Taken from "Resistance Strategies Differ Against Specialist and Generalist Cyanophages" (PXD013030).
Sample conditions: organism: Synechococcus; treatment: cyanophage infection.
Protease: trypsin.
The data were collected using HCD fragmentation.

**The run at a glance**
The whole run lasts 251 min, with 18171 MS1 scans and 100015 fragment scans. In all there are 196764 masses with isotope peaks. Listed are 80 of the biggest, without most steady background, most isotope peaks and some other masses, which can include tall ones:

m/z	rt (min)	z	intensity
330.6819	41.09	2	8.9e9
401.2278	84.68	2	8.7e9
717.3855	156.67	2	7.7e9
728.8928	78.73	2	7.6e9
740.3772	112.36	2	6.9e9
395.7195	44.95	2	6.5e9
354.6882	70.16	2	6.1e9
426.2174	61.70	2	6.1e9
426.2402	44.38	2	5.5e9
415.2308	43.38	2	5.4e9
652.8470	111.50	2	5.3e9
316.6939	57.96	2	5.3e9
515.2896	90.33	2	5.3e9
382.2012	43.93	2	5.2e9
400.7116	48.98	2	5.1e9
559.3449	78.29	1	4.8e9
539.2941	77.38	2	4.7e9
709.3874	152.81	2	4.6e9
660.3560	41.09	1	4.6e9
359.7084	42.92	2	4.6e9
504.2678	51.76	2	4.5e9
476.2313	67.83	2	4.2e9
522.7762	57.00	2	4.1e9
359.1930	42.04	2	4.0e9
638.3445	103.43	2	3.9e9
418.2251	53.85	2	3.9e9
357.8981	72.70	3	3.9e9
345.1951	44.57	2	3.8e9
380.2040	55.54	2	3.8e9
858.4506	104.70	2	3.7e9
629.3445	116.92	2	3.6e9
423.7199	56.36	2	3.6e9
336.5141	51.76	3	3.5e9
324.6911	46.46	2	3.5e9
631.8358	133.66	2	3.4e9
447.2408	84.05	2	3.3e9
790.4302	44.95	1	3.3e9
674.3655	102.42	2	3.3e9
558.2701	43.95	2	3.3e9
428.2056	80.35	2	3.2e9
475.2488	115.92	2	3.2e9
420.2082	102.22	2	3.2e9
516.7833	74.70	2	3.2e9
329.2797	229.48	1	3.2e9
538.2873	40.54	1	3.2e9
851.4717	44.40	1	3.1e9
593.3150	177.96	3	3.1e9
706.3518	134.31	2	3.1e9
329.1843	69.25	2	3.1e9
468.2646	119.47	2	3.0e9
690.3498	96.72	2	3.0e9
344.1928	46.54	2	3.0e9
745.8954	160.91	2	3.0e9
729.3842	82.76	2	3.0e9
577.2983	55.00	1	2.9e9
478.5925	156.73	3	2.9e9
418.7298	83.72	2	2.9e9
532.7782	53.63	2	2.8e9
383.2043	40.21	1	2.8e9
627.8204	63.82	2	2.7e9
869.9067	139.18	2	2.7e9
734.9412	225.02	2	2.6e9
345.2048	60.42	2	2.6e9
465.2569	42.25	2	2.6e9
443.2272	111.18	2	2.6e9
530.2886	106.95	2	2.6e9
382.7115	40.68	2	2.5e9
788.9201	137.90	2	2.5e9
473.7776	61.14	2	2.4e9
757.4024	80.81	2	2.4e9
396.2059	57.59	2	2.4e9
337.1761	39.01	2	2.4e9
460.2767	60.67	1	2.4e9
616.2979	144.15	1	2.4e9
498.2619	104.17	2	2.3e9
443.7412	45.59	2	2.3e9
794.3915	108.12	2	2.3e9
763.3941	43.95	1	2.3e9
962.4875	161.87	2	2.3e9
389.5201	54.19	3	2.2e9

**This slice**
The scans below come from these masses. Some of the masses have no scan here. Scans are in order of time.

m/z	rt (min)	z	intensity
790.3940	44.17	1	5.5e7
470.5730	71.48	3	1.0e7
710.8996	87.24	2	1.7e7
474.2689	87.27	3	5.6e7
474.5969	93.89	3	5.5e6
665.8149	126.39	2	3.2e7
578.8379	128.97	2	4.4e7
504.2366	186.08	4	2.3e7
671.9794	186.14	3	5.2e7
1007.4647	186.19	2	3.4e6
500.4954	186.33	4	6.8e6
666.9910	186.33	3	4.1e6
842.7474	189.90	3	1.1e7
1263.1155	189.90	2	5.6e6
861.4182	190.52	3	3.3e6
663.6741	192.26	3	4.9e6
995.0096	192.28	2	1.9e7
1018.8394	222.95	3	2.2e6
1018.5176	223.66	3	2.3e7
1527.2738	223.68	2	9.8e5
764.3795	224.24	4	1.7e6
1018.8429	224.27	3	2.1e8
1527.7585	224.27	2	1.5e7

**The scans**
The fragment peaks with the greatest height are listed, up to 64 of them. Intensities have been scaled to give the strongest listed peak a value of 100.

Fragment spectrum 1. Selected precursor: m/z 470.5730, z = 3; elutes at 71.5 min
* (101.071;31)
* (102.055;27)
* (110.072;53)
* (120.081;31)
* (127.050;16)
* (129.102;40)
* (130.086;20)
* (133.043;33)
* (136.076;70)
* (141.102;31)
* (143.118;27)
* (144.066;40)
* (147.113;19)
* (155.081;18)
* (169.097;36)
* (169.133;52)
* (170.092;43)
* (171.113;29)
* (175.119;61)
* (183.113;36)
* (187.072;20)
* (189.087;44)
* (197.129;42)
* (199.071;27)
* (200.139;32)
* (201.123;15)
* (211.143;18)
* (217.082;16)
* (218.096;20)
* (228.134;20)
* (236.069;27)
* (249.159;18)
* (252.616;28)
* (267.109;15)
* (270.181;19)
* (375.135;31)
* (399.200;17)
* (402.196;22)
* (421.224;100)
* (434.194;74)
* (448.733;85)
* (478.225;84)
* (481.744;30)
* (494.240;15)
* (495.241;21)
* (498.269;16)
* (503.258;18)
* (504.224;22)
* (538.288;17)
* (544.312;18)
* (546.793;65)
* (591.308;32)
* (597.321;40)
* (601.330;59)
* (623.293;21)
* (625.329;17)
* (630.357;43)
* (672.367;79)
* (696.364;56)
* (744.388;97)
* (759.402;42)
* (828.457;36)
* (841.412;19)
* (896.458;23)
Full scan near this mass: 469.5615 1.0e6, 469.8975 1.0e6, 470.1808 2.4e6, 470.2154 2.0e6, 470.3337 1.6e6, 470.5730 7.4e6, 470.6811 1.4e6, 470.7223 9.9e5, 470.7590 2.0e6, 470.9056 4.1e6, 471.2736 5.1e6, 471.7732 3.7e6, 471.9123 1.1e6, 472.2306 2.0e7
What each peak is: 630.357 y6+, 759.402 y7+, 896.458 y8+, 448.733 y8++, 498.269 y9++, 546.793 y10++, 597.321 y11++, 217.082 b2+, 434.194 b8++, 211.143 y2-H2O+, 228.134 y4-NH3++, 199.071 b2-H2O+, 504.224 b10-H2O++, 189.087 a2+, 102.055 immonium E, 110.072 immonium H
Suggested sequence: DTTPVHESASRPL
Match confidence: 0.99
Could also be: none

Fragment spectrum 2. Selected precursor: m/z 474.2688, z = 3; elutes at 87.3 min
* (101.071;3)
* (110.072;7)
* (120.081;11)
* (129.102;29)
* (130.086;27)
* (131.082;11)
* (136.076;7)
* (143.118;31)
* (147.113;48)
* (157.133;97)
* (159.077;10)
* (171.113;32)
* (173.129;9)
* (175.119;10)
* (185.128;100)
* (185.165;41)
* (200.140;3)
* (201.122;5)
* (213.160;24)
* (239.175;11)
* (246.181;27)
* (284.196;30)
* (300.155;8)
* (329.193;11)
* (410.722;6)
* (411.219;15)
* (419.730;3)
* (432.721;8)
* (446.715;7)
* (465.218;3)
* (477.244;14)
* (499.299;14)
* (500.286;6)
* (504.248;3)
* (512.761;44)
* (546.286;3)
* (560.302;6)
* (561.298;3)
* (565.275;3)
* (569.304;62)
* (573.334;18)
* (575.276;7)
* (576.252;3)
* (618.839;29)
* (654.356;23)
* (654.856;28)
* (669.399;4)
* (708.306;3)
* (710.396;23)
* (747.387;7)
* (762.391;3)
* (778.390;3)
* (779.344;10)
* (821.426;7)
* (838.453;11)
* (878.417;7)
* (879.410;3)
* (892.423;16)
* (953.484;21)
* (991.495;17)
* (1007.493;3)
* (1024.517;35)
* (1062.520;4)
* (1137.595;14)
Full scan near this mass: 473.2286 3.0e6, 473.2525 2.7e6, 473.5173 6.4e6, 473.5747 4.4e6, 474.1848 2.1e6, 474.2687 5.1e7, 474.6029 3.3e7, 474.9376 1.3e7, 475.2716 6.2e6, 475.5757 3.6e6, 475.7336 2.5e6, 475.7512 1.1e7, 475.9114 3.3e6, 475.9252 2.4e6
What each peak is: 147.113 y1+, 246.181 y2+, 173.129 y3++, 573.334 y5+, 710.396 y6+, 838.453 y7+, 419.730 y7++, 953.484 y8+, 477.244 y8++, 1024.517 y9+, 512.761 y9++, 1137.595 y10+, 569.304 y10++, 618.839 y11++, 654.356 y12++, 185.128 b2+, 284.196 b3+, 129.102 y1-H2O+, 130.086 y1-NH3+, 821.426 y7-NH3+, 411.219 y7-NH3++, 1007.493 y9-NH3+, 504.248 y9-NH3++, 560.302 y10-H2O++, 157.133 a2+, 143.118 internal AV-CO, 171.113 internal AV, 185.165 internal VL-CO, 213.160 internal VL, 300.155 internal LAD, 465.218 internal HNNV, 101.071 immonium Q, 110.072 immonium H, 654.856 y12++ M+1
Suggested sequence: IAVLADQHNNVVK
Match confidence: 0.99
Could also be: none

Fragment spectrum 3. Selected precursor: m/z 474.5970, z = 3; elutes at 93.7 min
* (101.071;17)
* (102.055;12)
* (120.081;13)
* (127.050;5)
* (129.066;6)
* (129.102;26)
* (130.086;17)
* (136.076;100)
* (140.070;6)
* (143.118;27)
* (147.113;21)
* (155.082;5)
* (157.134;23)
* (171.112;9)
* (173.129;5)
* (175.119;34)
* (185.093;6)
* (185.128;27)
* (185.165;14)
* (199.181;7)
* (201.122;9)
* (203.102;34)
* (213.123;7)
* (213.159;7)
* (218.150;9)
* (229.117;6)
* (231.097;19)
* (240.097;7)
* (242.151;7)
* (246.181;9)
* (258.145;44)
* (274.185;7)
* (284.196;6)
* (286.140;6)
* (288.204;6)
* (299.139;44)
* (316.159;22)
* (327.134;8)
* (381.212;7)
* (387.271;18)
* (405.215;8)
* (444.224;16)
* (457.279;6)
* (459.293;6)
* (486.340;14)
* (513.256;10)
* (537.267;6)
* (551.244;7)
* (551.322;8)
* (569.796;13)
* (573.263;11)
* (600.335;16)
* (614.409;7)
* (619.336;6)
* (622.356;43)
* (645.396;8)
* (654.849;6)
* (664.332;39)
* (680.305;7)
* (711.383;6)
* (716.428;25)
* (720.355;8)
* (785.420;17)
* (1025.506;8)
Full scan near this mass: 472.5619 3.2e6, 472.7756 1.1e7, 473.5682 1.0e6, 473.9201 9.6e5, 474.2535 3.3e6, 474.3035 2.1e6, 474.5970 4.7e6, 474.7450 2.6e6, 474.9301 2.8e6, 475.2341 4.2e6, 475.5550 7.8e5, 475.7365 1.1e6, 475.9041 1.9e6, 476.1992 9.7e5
Relative to scan 2, the neutral mass is about 0.98 Da heavier. The peaks in common include that scan's b2+, b3+, y1+, y2+ and y3++. Shifted by that mass, divided by the ion's charge: scan 2's y6+ to 711.383, y9+ to 1025.506, y9++ to 513.256, y10++ to 569.796, y11++ to 619.336.
What each peak is: 147.113 y1+, 246.181 y2+, 173.129 y3++, 459.293 y4+, 711.383 y6+, 1025.506 y9+, 513.256 y9++, 569.796 y10++, 619.336 y11++, 654.849 y12++, 185.128 b2+, 284.196 b3+, 129.102 y1-H2O+, 130.086 y1-NH3+, 157.134 a2+, 101.071 immonium Q
Suggested sequence: IAVLADQHN(deam)NVVK
Match confidence: 0.90
Could also be: IAVLADQHNN(deam)VVK - 0.05

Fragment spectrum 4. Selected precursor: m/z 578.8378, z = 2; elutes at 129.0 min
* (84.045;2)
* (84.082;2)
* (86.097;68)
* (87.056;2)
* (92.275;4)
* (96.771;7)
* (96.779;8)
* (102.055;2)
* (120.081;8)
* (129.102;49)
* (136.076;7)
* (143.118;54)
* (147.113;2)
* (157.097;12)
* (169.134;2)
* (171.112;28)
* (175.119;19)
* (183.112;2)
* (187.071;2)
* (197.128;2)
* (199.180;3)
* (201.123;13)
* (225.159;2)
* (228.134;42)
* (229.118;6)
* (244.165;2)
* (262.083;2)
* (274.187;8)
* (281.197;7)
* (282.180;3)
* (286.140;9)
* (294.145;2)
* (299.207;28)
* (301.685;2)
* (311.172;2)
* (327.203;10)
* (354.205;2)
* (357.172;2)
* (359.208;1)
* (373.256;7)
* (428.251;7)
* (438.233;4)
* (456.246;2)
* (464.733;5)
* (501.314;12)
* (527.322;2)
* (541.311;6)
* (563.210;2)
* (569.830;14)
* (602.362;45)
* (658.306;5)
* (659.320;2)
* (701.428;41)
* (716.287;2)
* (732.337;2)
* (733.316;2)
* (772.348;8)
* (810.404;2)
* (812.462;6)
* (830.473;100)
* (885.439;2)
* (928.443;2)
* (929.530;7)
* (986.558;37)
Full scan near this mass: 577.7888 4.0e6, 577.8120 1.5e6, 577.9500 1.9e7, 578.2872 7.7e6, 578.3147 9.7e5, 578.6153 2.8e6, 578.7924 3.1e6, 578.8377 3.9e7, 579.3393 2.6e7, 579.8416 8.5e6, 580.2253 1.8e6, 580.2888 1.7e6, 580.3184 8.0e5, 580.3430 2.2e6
What each peak is: 175.119 y1+, 274.187 y2+, 373.256 y3+, 501.314 y4+, 602.362 y5+, 301.685 y5++, 701.428 y6+, 830.473 y7+, 986.558 y9+, 171.112 b2+, 228.134 b3+, 327.203 b4+, 456.246 b5+, 812.462 y7-H2O+, 438.233 b5-H2O+, 143.118 a2+, 299.207 a4+, 428.251 a5+, 569.830 prec-H2O++, 129.102 internal GV-CO, 157.097 internal GV, 183.112 internal VT-H2O, 201.123 internal VT, 229.118 internal VE, 286.140 internal GVE, 84.045 immonium E-H2O, 86.097 immonium L/I, 102.055 immonium E
Suggested sequence: GLGVEVTQVVR
Match confidence: 0.99
Could also be: none

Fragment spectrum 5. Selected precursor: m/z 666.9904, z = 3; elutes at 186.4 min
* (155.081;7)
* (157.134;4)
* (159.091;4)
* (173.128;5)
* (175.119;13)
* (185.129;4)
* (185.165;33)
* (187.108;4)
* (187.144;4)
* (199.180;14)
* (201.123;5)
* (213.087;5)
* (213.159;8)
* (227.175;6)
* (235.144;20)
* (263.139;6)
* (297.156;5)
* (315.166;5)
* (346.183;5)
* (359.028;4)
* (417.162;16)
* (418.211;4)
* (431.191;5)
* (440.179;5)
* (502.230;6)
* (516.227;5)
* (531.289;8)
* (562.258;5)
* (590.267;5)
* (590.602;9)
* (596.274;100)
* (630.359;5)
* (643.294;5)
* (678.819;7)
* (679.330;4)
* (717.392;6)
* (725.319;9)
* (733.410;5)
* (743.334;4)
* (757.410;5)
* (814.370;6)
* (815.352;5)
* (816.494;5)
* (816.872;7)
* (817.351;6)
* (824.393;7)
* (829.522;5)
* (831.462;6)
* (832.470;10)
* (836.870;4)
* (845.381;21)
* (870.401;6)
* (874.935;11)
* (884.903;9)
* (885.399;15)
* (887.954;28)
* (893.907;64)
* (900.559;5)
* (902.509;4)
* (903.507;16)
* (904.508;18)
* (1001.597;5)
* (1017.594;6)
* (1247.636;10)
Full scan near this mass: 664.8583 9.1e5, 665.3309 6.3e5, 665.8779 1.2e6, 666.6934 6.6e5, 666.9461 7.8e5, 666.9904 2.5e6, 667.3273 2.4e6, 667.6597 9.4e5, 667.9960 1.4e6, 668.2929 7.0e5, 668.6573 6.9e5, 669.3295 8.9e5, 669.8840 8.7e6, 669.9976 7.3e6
What each peak is: 175.119 y1+, 346.183 y3+, 562.258 y5+, 725.319 y6+, 824.393 y7+, 1247.636 y11+, 743.334 y13++, 816.872 y14++, 845.381 y15++, 893.907 y16++, 596.274 y16+++, 213.159 b2+, 836.870 y15-NH3++, 884.903 y16-H2O++, 885.399 y16-NH3++, 185.165 a2+
Suggested sequence: LVPGFEAPVNLVYSEGNR with a calcium ion in place of two protons (+37.947 Da); the site is not settled
Match confidence: 0.90
Could also be: none

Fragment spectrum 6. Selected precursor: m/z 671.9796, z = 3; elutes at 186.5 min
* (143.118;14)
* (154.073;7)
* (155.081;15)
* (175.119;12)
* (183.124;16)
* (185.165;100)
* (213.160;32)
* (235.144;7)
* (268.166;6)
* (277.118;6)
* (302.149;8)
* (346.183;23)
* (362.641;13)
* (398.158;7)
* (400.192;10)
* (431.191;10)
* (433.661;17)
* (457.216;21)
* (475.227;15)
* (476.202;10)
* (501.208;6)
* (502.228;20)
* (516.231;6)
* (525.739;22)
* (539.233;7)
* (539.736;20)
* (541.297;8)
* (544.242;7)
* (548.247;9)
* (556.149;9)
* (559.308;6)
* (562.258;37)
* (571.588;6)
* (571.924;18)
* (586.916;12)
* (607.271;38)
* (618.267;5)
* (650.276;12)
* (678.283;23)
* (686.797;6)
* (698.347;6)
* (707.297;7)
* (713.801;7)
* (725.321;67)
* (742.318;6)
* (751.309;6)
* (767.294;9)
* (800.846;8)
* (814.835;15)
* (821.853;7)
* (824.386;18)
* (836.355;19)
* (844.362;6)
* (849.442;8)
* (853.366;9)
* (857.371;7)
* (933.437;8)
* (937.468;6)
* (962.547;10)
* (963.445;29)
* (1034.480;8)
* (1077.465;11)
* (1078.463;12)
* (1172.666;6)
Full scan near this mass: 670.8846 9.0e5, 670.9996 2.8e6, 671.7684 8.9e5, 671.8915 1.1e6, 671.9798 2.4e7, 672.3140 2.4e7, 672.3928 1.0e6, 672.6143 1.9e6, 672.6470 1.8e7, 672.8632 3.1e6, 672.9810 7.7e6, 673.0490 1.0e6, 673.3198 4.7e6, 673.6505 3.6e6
Compared with scan 5, the neutral mass is about 14.97 Da heavier. The peaks in common include that scan's b2+, y1+, y3+, y5+, y6+ and y7+.
What each peak is: 175.119 y1+, 346.183 y3+, 475.227 y4+, 562.258 y5+, 725.321 y6+, 824.386 y7+, 937.468 y8+, 213.160 b2+, 767.294 b7+, 1077.465 b10+, 457.216 y4-H2O+, 544.242 y5-H2O+, 185.165 a2+, 155.081 internal PG, 268.166 internal APV, 302.149 internal PGF, 1078.463 b10+ M+1
Suggested sequence: LVPGFEAPVNLVYSEGNR with an iron(III) ion in place of three protons (+52.911 Da) (unlocalised)
Match confidence: 0.90
Could also be: none

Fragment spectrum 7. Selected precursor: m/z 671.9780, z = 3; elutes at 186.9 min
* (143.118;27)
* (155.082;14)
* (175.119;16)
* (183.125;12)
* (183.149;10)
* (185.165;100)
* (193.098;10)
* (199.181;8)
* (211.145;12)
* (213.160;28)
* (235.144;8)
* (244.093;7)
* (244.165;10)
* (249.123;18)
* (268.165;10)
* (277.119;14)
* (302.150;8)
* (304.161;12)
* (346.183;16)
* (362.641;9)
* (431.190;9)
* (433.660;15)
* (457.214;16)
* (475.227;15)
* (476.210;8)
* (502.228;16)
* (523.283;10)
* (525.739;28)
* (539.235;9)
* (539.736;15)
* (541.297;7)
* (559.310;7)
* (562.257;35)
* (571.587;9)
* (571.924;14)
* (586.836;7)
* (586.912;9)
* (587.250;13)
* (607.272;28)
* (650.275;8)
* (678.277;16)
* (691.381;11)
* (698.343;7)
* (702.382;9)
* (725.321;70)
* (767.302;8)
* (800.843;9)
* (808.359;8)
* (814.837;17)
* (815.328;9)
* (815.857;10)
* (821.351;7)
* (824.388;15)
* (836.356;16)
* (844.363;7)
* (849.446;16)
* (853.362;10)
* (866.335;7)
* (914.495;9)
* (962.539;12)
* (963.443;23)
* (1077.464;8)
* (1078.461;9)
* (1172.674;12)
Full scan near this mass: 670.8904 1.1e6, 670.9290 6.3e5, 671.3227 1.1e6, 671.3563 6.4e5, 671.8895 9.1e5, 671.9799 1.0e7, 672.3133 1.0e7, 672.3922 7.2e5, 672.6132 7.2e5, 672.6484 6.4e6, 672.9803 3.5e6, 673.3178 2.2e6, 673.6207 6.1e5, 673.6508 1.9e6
The same precursor as scan 6 and at about the same time. Recurring here: that scan's b7+, b10+, y1+, y3+, y4+, y5+, y6+ and y7+.
What each peak is: 175.119 y1+, 346.183 y3+, 475.227 y4+, 562.257 y5+, 725.321 y6+, 824.388 y7+, 213.160 b2+, 767.302 b7+, 1077.464 b10+, 457.214 y4-H2O+, 185.165 a2+, 268.165 internal APV, 302.150 internal PGF, 1078.461 b10+ M+1
Suggested sequence: LVPGFEAPVNLVYSEGNR + an iron(III) ion in place of three protons (+52.911 Da) (site open)
Match confidence: 0.90
Could also be: none

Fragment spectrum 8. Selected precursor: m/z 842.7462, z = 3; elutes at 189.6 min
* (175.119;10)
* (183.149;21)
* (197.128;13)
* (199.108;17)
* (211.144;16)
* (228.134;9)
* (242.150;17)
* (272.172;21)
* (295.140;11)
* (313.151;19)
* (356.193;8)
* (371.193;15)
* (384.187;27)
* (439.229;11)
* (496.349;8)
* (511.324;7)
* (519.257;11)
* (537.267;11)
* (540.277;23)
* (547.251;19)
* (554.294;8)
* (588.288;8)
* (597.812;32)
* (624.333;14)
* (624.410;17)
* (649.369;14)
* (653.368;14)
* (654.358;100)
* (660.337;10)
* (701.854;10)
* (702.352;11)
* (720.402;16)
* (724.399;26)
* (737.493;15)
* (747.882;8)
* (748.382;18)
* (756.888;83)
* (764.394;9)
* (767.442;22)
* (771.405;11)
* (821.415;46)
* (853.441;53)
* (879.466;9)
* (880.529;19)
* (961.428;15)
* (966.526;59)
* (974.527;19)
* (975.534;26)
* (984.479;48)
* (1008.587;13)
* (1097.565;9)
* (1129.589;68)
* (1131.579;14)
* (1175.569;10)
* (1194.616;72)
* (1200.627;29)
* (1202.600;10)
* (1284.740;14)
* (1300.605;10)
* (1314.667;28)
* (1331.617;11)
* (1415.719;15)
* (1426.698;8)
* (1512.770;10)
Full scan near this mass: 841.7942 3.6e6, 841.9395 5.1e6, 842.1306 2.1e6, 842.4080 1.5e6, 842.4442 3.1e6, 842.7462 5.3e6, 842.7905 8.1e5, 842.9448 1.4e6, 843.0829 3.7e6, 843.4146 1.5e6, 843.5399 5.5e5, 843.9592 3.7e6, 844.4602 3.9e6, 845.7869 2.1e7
What each peak is: 175.119 y1+, 272.172 y2+, 649.369 y5+, 764.394 y6+, 821.415 y7+, 984.479 y8+, 1097.565 y9+, 1194.616 y10+, 597.812 y10++, 242.150 b2+, 371.193 b3+, 624.333 b6+, 771.405 b7+, 1331.617 b13+, 540.277 y9-H2O++
Suggested sequence: QLEPGVFSGSEAEPLYGDTYLPR with an M+1 precursor
Match confidence: 0.98
Could also be: none

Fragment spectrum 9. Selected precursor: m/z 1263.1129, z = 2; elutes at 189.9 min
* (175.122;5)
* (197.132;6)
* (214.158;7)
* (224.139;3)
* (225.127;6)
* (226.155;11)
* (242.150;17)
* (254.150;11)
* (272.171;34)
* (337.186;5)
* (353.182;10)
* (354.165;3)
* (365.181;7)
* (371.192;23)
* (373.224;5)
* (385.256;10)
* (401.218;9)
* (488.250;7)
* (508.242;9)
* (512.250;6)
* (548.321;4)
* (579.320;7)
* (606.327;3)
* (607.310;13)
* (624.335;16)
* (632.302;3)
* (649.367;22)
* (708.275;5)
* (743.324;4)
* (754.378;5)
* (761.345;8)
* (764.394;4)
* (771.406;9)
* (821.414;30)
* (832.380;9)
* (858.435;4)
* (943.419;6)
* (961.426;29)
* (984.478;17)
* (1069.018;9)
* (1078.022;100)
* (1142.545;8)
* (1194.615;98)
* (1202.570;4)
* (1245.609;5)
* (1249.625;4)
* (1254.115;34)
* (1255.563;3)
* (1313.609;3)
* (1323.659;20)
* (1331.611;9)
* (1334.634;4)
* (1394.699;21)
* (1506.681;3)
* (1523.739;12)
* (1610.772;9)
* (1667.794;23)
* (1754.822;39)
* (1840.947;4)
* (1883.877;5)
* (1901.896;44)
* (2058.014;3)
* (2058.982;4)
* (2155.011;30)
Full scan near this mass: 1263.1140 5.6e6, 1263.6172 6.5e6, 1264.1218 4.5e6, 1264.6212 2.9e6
What each peak is: 272.171 y2+, 385.256 y3+, 548.321 y4+, 649.367 y5+, 764.394 y6+, 821.414 y7+, 984.478 y8+, 1194.615 y10+, 1323.659 y11+, 1394.699 y12+, 1523.739 y13+, 1610.772 y14+, 1667.794 y15+, 1754.822 y16+, 1901.896 y17+, 1078.022 y20++, 1142.545 y21++, 242.150 b2+, 371.192 b3+, 624.335 b6+, 771.406 b7+, 858.435 b8+, 1202.570 b12+, 1331.611 b13+, 1883.877 y17-H2O+, 1069.018 y20-H2O++, 224.139 b2-H2O+, 353.182 b3-H2O+, 354.165 b3-NH3+, 508.242 b5-NH3+, 606.327 b6-H2O+, 607.310 b6-NH3+, 754.378 b7-NH3+, 1313.609 b13-H2O+, 1254.115 prec-H2O++, 254.150 internal PGV, 401.218 internal PGVF, 488.250 internal PGVFS
Suggested sequence: QLEPGVFSGSEAEPLYGDTYLPR
Match confidence: 0.99
Could also be: none

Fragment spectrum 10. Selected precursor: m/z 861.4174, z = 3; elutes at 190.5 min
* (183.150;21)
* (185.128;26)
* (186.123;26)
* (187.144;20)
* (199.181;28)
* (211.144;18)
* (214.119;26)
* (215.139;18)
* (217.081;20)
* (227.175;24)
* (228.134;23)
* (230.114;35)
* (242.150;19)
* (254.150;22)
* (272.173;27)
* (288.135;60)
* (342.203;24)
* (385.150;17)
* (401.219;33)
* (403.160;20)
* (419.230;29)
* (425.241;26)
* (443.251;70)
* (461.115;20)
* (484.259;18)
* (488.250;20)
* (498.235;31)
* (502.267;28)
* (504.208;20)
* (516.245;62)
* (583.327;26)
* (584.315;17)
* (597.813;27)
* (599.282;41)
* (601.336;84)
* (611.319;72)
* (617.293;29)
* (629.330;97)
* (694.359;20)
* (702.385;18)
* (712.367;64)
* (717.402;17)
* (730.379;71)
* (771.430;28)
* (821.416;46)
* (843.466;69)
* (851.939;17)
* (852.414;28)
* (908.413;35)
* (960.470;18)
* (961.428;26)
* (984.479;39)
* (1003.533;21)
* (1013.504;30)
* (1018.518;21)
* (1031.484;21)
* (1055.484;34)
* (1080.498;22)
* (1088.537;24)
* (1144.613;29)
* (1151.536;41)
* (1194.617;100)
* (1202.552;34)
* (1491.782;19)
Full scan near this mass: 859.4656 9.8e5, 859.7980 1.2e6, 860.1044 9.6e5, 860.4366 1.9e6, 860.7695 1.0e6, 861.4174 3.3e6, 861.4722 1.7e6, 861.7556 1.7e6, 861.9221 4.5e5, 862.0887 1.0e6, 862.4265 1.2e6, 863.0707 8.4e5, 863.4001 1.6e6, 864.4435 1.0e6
What each peak is: 272.173 y2+, 821.416 y7+, 984.479 y8+, 1194.617 y10+, 597.813 y10++, 242.150 b2+
Suggested sequence: QLEPGVFSGSEAE(cam)PLYGDTYLPR
Match confidence: 0.15
Could also be: QLE(cam)PGVFSGSEAEPLYGDTYLPR - 0.10; QLEPGVFSGSE(cam)AEPLYGDTYLPR - 0.10

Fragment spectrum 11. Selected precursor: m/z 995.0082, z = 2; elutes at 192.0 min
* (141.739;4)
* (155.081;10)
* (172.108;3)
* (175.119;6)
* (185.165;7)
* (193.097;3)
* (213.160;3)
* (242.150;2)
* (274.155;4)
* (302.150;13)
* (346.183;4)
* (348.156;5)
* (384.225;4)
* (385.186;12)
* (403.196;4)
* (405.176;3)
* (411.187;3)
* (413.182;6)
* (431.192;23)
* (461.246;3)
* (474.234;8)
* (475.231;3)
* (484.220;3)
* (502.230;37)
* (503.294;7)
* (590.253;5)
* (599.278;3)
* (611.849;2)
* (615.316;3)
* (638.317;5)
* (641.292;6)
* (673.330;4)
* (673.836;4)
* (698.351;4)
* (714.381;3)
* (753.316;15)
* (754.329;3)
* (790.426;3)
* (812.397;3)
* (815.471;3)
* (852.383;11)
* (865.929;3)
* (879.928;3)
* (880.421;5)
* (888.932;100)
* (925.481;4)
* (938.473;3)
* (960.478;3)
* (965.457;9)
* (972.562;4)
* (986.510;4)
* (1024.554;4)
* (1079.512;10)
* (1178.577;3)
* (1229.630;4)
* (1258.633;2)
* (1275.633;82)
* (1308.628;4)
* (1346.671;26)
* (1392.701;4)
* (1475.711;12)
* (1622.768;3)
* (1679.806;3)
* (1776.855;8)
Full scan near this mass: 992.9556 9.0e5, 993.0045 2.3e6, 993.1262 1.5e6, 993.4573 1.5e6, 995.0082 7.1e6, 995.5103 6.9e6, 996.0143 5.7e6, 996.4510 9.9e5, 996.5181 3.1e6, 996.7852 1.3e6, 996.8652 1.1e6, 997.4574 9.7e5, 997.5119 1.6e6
Against scan 5, the neutral mass is about 9.95 Da lighter. The peaks in common include scan 5's b2+, y1+ and y3+. Shifted by that mass, divided by the ion's charge: that scan's y16++ to 888.932.
What each peak is: 175.119 y1+, 346.183 y3+, 590.253 y5+, 753.316 y6+, 852.383 y7+, 1079.512 y9+, 1178.577 y10+, 1275.633 y11+, 638.317 y11++, 1346.671 y12+, 673.836 y12++, 1475.711 y13+, 1622.768 y14+, 1679.806 y15+, 1776.855 y16+, 888.932 y16++, 938.473 y17++, 213.160 b2+, 714.381 b7+, 1024.554 b10+, 879.928 y16-H2O++, 880.421 y16-NH3++, 185.165 a2+, 155.081 internal PG, 302.150 internal PGF, 348.156 internal FEA, 405.176 internal GFEA, 431.192 internal PGFE, 502.230 internal PGFEA, 599.278 internal PGFEAP
Suggested sequence: LVPGFEAPVNLVYS(fo)EGNR
Match confidence: 0.90
Could also be: none

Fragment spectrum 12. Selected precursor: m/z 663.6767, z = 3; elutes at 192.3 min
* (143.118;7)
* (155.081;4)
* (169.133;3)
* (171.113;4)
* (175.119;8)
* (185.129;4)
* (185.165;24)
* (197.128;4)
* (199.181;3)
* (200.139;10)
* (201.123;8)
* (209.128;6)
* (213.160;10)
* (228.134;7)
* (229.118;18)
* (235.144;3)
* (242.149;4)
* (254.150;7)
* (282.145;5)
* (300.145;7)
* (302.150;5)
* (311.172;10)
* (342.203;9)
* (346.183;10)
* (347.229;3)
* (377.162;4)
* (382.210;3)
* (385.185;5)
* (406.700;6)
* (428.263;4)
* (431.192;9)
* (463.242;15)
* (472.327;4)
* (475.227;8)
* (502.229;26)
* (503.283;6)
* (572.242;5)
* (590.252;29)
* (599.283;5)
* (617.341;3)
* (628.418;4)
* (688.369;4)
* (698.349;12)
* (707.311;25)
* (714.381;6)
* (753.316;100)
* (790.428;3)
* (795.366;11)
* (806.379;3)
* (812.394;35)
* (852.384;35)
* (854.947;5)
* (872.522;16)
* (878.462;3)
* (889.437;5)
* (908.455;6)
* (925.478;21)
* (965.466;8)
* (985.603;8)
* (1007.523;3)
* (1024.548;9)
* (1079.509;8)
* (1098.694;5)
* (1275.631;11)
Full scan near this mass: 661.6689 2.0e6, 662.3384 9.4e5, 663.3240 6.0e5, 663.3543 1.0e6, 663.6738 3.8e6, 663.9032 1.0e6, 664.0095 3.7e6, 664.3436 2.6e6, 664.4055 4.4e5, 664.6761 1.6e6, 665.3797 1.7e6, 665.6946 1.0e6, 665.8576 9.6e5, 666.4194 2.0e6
Same neutral mass as scan 11, at another charge and at about the same time. The peaks in common include scan 11's b10+, y1+, y3+, y5+, y6+, y7+, y9+ and y11+.
What each peak is: 175.119 y1+, 346.183 y3+, 475.227 y4+, 590.252 y5+, 753.316 y6+, 377.162 y6++, 852.384 y7+, 965.466 y8+, 1079.509 y9+, 1275.631 y11+, 213.160 b2+, 714.381 b7+, 1024.548 b10+, 572.242 y5-H2O+, 1007.523 b10-NH3+, 185.165 a2+, 155.081 internal PG, 169.133 internal VP-CO, 197.128 internal VP, 200.139 internal NL-CO, 228.134 internal NL, 254.150 internal VPG, 302.150 internal PGF, 311.172 internal PVN, 382.210 internal APVN, 431.192 internal PGFE, 502.229 internal PGFEA, 599.283 internal PGFEAP
Suggested sequence: LVPGFEAPVNLVYS(fo)EGNR
Match confidence: 0.90
Could also be: none

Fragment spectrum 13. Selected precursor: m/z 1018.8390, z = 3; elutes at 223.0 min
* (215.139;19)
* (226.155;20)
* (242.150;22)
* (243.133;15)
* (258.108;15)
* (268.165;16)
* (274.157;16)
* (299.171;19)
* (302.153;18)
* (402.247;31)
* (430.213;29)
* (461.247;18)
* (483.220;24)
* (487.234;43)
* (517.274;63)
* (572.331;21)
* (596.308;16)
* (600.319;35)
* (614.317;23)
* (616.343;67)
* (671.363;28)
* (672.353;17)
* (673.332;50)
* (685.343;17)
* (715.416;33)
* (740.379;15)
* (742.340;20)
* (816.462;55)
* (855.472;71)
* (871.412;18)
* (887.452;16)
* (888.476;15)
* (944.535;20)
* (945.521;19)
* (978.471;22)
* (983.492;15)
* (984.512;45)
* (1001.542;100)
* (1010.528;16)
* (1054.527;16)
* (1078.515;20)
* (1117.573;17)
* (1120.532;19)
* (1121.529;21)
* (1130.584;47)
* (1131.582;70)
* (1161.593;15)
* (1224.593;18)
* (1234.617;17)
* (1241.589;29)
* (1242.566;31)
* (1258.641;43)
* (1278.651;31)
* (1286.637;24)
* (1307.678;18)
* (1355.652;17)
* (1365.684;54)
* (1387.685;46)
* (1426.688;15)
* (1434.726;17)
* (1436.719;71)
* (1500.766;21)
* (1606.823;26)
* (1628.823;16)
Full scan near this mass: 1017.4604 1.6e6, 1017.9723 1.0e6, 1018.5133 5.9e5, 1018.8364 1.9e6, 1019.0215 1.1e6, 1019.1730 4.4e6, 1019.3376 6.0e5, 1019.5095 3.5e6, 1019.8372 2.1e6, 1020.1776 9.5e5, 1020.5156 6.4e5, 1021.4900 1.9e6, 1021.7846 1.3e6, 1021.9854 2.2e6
What each peak is: 402.247 y3+, 517.274 y4+, 616.343 y5+, 715.416 y6+, 816.462 y7+, 1001.542 y9+, 1130.584 y10+, 1258.641 y11+, 1387.685 y12+, 1500.766 y13+, 1628.823 y14+, 243.133 b2+, 614.317 b6+, 685.343 b7+, 871.412 b9+, 1242.566 b12+, 1355.652 b13+, 1426.688 b14+, 984.512 y9-NH3+, 483.220 b5-H2O+, 596.308 b6-H2O+, 215.139 a2+, 242.150 internal QL, 258.108 internal EQ
Suggested sequence: EISNGIAN(deam)ADQQLAQLEQEGQTVVDQVR
Match confidence: 0.80
Could also be: EISNGIANADQQ(deam)LAQLEQEGQTVVDQVR - 0.10; EISNGIANADQ(deam)QLAQLEQEGQTVVDQVR - 0.05

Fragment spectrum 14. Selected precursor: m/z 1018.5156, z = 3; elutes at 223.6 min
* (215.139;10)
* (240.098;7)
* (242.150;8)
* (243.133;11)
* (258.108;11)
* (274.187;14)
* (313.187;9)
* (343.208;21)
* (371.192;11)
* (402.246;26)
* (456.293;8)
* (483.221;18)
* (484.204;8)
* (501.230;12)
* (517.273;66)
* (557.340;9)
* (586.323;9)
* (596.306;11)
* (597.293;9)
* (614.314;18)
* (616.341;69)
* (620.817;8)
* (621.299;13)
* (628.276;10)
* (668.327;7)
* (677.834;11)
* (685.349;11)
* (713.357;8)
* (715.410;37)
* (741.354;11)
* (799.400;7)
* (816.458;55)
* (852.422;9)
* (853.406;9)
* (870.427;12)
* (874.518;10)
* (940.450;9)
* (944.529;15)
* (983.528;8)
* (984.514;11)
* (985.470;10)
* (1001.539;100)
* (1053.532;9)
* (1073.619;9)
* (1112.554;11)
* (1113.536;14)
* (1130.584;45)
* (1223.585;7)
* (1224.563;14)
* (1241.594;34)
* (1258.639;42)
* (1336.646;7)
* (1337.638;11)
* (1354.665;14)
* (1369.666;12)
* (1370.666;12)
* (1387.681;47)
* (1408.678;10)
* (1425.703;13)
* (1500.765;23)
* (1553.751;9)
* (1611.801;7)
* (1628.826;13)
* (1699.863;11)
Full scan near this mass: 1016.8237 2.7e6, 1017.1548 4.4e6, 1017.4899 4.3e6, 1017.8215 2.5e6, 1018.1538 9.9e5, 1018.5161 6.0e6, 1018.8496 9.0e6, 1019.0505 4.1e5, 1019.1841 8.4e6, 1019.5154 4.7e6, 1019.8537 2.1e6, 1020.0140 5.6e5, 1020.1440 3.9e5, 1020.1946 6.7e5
What each peak is: 274.187 y2+, 402.246 y3+, 517.273 y4+, 616.341 y5+, 715.410 y6+, 816.458 y7+, 1001.539 y9+, 1130.584 y10+, 1258.639 y11+, 1387.681 y12+, 1500.765 y13+, 1628.826 y14+, 1699.863 y15+, 243.133 b2+, 501.230 b5+, 614.314 b6+, 685.349 b7+, 799.400 b8+, 870.427 b9+, 985.470 b10+, 1354.665 b13+, 1425.703 b14+, 1553.751 b15+, 983.528 y9-H2O+, 984.514 y9-NH3+, 620.817 y11-H2O++, 1369.666 y12-H2O+, 1370.666 y12-NH3+, 1611.801 y14-NH3+, 483.221 b5-H2O+, 484.204 b5-NH3+, 596.306 b6-H2O+, 597.293 b6-NH3+, 668.327 b7-NH3+, 852.422 b9-H2O+, 853.406 b9-NH3+, 1224.563 b12-NH3+, 1336.646 b13-H2O+, 1337.638 b13-NH3+, 1408.678 b14-NH3+, 215.139 a2+, 586.323 a6+, 240.098 internal EQ-H2O, 242.150 internal QL, 258.108 internal EQ, 313.187 internal QLA, 371.192 internal QLE
Suggested sequence: EISNGIANADQQLAQLEQEGQTVVDQVR
Match confidence: 0.90
Could also be: none

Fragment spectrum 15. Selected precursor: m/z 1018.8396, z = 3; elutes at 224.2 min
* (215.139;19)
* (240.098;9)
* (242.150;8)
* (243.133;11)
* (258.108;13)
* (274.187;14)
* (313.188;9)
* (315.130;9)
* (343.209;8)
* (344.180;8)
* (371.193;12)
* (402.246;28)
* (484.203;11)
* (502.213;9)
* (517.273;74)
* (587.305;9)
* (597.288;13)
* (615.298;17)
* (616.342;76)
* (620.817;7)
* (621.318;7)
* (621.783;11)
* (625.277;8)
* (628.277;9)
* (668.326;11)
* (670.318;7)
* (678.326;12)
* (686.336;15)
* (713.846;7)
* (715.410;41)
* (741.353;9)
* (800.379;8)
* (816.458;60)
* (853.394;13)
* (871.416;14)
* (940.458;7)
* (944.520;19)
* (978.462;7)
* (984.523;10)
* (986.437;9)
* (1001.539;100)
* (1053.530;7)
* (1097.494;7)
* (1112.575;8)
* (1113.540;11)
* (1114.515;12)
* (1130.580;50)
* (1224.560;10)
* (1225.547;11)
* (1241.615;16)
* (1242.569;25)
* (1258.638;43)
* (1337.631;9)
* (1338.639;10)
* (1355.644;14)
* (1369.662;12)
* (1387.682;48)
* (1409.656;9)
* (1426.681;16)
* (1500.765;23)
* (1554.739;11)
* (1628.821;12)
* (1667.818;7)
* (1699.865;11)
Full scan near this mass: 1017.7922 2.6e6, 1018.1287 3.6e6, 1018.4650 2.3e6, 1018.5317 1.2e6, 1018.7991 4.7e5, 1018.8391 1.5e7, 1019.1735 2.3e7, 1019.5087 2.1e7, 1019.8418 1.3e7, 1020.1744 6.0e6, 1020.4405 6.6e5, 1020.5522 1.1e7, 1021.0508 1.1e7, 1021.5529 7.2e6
Relative to scan 14, the neutral mass is about 0.97 Da heavier. The peaks in common include scan 14's y7+, y9+, y10+, y11+, y12+, y13+, y14+ and y15+. Moved by the same mass: that scan's b5+ to 502.213, b6+ to 615.298, b7+ to 686.336, b8+ to 800.379, b9+ to 871.416.
What each peak is: 274.187 y2+, 402.246 y3+, 517.273 y4+, 616.342 y5+, 715.410 y6+, 816.458 y7+, 944.520 y8+, 1001.539 y9+, 1130.580 y10+, 1258.638 y11+, 1387.682 y12+, 1500.765 y13+, 1628.821 y14+, 1699.865 y15+, 243.133 b2+, 502.213 b5+, 615.298 b6+, 686.336 b7+, 800.379 b8+, 871.416 b9+, 986.437 b10+, 1242.569 b12+, 1355.644 b13+, 1426.681 b14+, 1554.739 b15+, 1667.818 b16+, 1112.575 y10-H2O+, 1241.615 y11-NH3+, 620.817 y11-H2O++, 1369.662 y12-H2O+, 484.203 b5-H2O+, 597.288 b6-H2O+, 668.326 b7-H2O+, 1224.560 b12-H2O+, 1337.631 b13-H2O+, 1409.656 b14-NH3+, 215.139 a2+, 587.305 a6+, 240.098 internal EQ-H2O, 242.150 internal QL, 258.108 internal EQ, 313.188 internal QLA, 315.130 internal ADQ, 371.193 internal QLE, 621.318 y11-H2O++ M+1, 1338.639 b13-H2O+ M+1
Suggested sequence: EISN(deam)GIANADQQLAQLEQEGQTVVDQVR
Match confidence: 0.95
Could also be: none

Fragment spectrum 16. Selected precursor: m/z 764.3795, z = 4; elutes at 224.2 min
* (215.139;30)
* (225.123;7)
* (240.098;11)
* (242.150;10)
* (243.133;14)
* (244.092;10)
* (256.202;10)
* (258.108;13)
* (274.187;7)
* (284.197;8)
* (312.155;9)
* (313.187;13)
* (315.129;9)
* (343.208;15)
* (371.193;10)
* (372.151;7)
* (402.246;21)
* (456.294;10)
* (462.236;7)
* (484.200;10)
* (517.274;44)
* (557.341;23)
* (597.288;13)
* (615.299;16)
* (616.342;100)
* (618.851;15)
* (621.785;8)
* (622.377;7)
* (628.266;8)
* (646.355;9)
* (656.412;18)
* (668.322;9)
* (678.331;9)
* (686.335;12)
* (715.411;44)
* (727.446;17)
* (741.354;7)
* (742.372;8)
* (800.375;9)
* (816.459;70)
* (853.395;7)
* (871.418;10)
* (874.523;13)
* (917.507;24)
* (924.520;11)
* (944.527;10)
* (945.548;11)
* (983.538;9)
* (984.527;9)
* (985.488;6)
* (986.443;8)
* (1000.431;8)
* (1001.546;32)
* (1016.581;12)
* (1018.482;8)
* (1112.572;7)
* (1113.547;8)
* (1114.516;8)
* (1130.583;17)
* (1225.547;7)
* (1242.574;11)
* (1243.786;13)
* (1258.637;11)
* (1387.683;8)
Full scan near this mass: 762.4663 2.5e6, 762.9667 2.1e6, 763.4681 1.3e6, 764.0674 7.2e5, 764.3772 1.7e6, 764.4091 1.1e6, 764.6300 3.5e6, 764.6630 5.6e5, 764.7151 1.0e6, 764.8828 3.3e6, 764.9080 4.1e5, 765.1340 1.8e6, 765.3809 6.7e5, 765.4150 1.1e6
Same neutral mass as scan 15, at another charge and at about the same time. The peaks in common include that scan's y4+, y5+, y6+, y7+, y9+, y10+, y11+ and y12+.
What each peak is: 274.187 y2+, 402.246 y3+, 517.274 y4+, 616.342 y5+, 715.411 y6+, 816.459 y7+, 1001.546 y9+, 1130.583 y10+, 1258.637 y11+, 1387.683 y12+, 243.133 b2+, 615.299 b6+, 686.335 b7+, 800.375 b8+, 871.418 b9+, 986.443 b10+, 1112.572 y10-H2O+, 1113.547 y10-NH3+, 742.372 y13-NH3++, 225.123 b2-H2O+, 312.155 b3-H2O+, 484.200 b5-H2O+, 597.288 b6-H2O+, 668.322 b7-H2O+, 215.139 a2+, 240.098 internal EQ-H2O, 242.150 internal QL, 244.092 internal DQ, 258.108 internal EQ, 313.187 internal QLA, 315.129 internal ADQ, 371.193 internal QLE, 372.151 internal DQQ
Suggested sequence: EISN(deam)GIANADQQLAQLEQEGQTVVDQVR
Match confidence: 0.95
Could also be: none

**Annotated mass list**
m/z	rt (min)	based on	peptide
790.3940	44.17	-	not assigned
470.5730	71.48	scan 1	DTTPVHESASRPL
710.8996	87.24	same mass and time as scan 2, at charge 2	IAVLADQHNNVVK
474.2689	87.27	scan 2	IAVLADQHNNVVK
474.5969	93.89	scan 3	IAVLADQHN(deam)NVVK (site uncertain)
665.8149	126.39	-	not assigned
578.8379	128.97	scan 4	GLGVEVTQVVR
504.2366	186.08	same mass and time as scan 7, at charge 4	LVPGFEAPVNLVYSEGNR with an iron(III) ion in place of three protons (+52.911 Da); the site is not settled
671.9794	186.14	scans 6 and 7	LVPGFEAPVNLVYSEGNR, carrying an iron(III) ion in place of three protons (+52.911 Da) at an undetermined site
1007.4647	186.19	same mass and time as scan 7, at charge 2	LVPGFEAPVNLVYSEGNR + an iron(III) ion in place of three protons (+52.911 Da) (site open)
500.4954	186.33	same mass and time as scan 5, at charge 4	LVPGFEAPVNLVYSEGNR, carrying a calcium ion in place of two protons (+37.947 Da) at an undetermined site
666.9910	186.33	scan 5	LVPGFEAPVNLVYSEGNR + a calcium ion in place of two protons (+37.947 Da) (site open)
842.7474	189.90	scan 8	QLEPGVFSGSEAEPLYGDTYLPR with an M+1 precursor
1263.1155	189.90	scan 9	QLEPGVFSGSEAEPLYGDTYLPR
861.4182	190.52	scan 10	QLEPGVFSGSEAE(cam)PLYGDTYLPR (only a guess)
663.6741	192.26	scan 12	LVPGFEAPVNLVYS(fo)EGNR
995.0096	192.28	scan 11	LVPGFEAPVNLVYS(fo)EGNR
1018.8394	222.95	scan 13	EISNGIAN(deam)ADQQLAQLEQEGQTVVDQVR (site uncertain)
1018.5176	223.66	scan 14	EISNGIANADQQLAQLEQEGQTVVDQVR
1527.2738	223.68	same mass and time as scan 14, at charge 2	EISNGIANADQQLAQLEQEGQTVVDQVR
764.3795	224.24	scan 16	EISN(deam)GIANADQQLAQLEQEGQTVVDQVR
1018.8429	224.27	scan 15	EISN(deam)GIANADQQLAQLEQEGQTVVDQVR
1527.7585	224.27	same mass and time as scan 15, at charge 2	EISN(deam)GIANADQQLAQLEQEGQTVVDQVR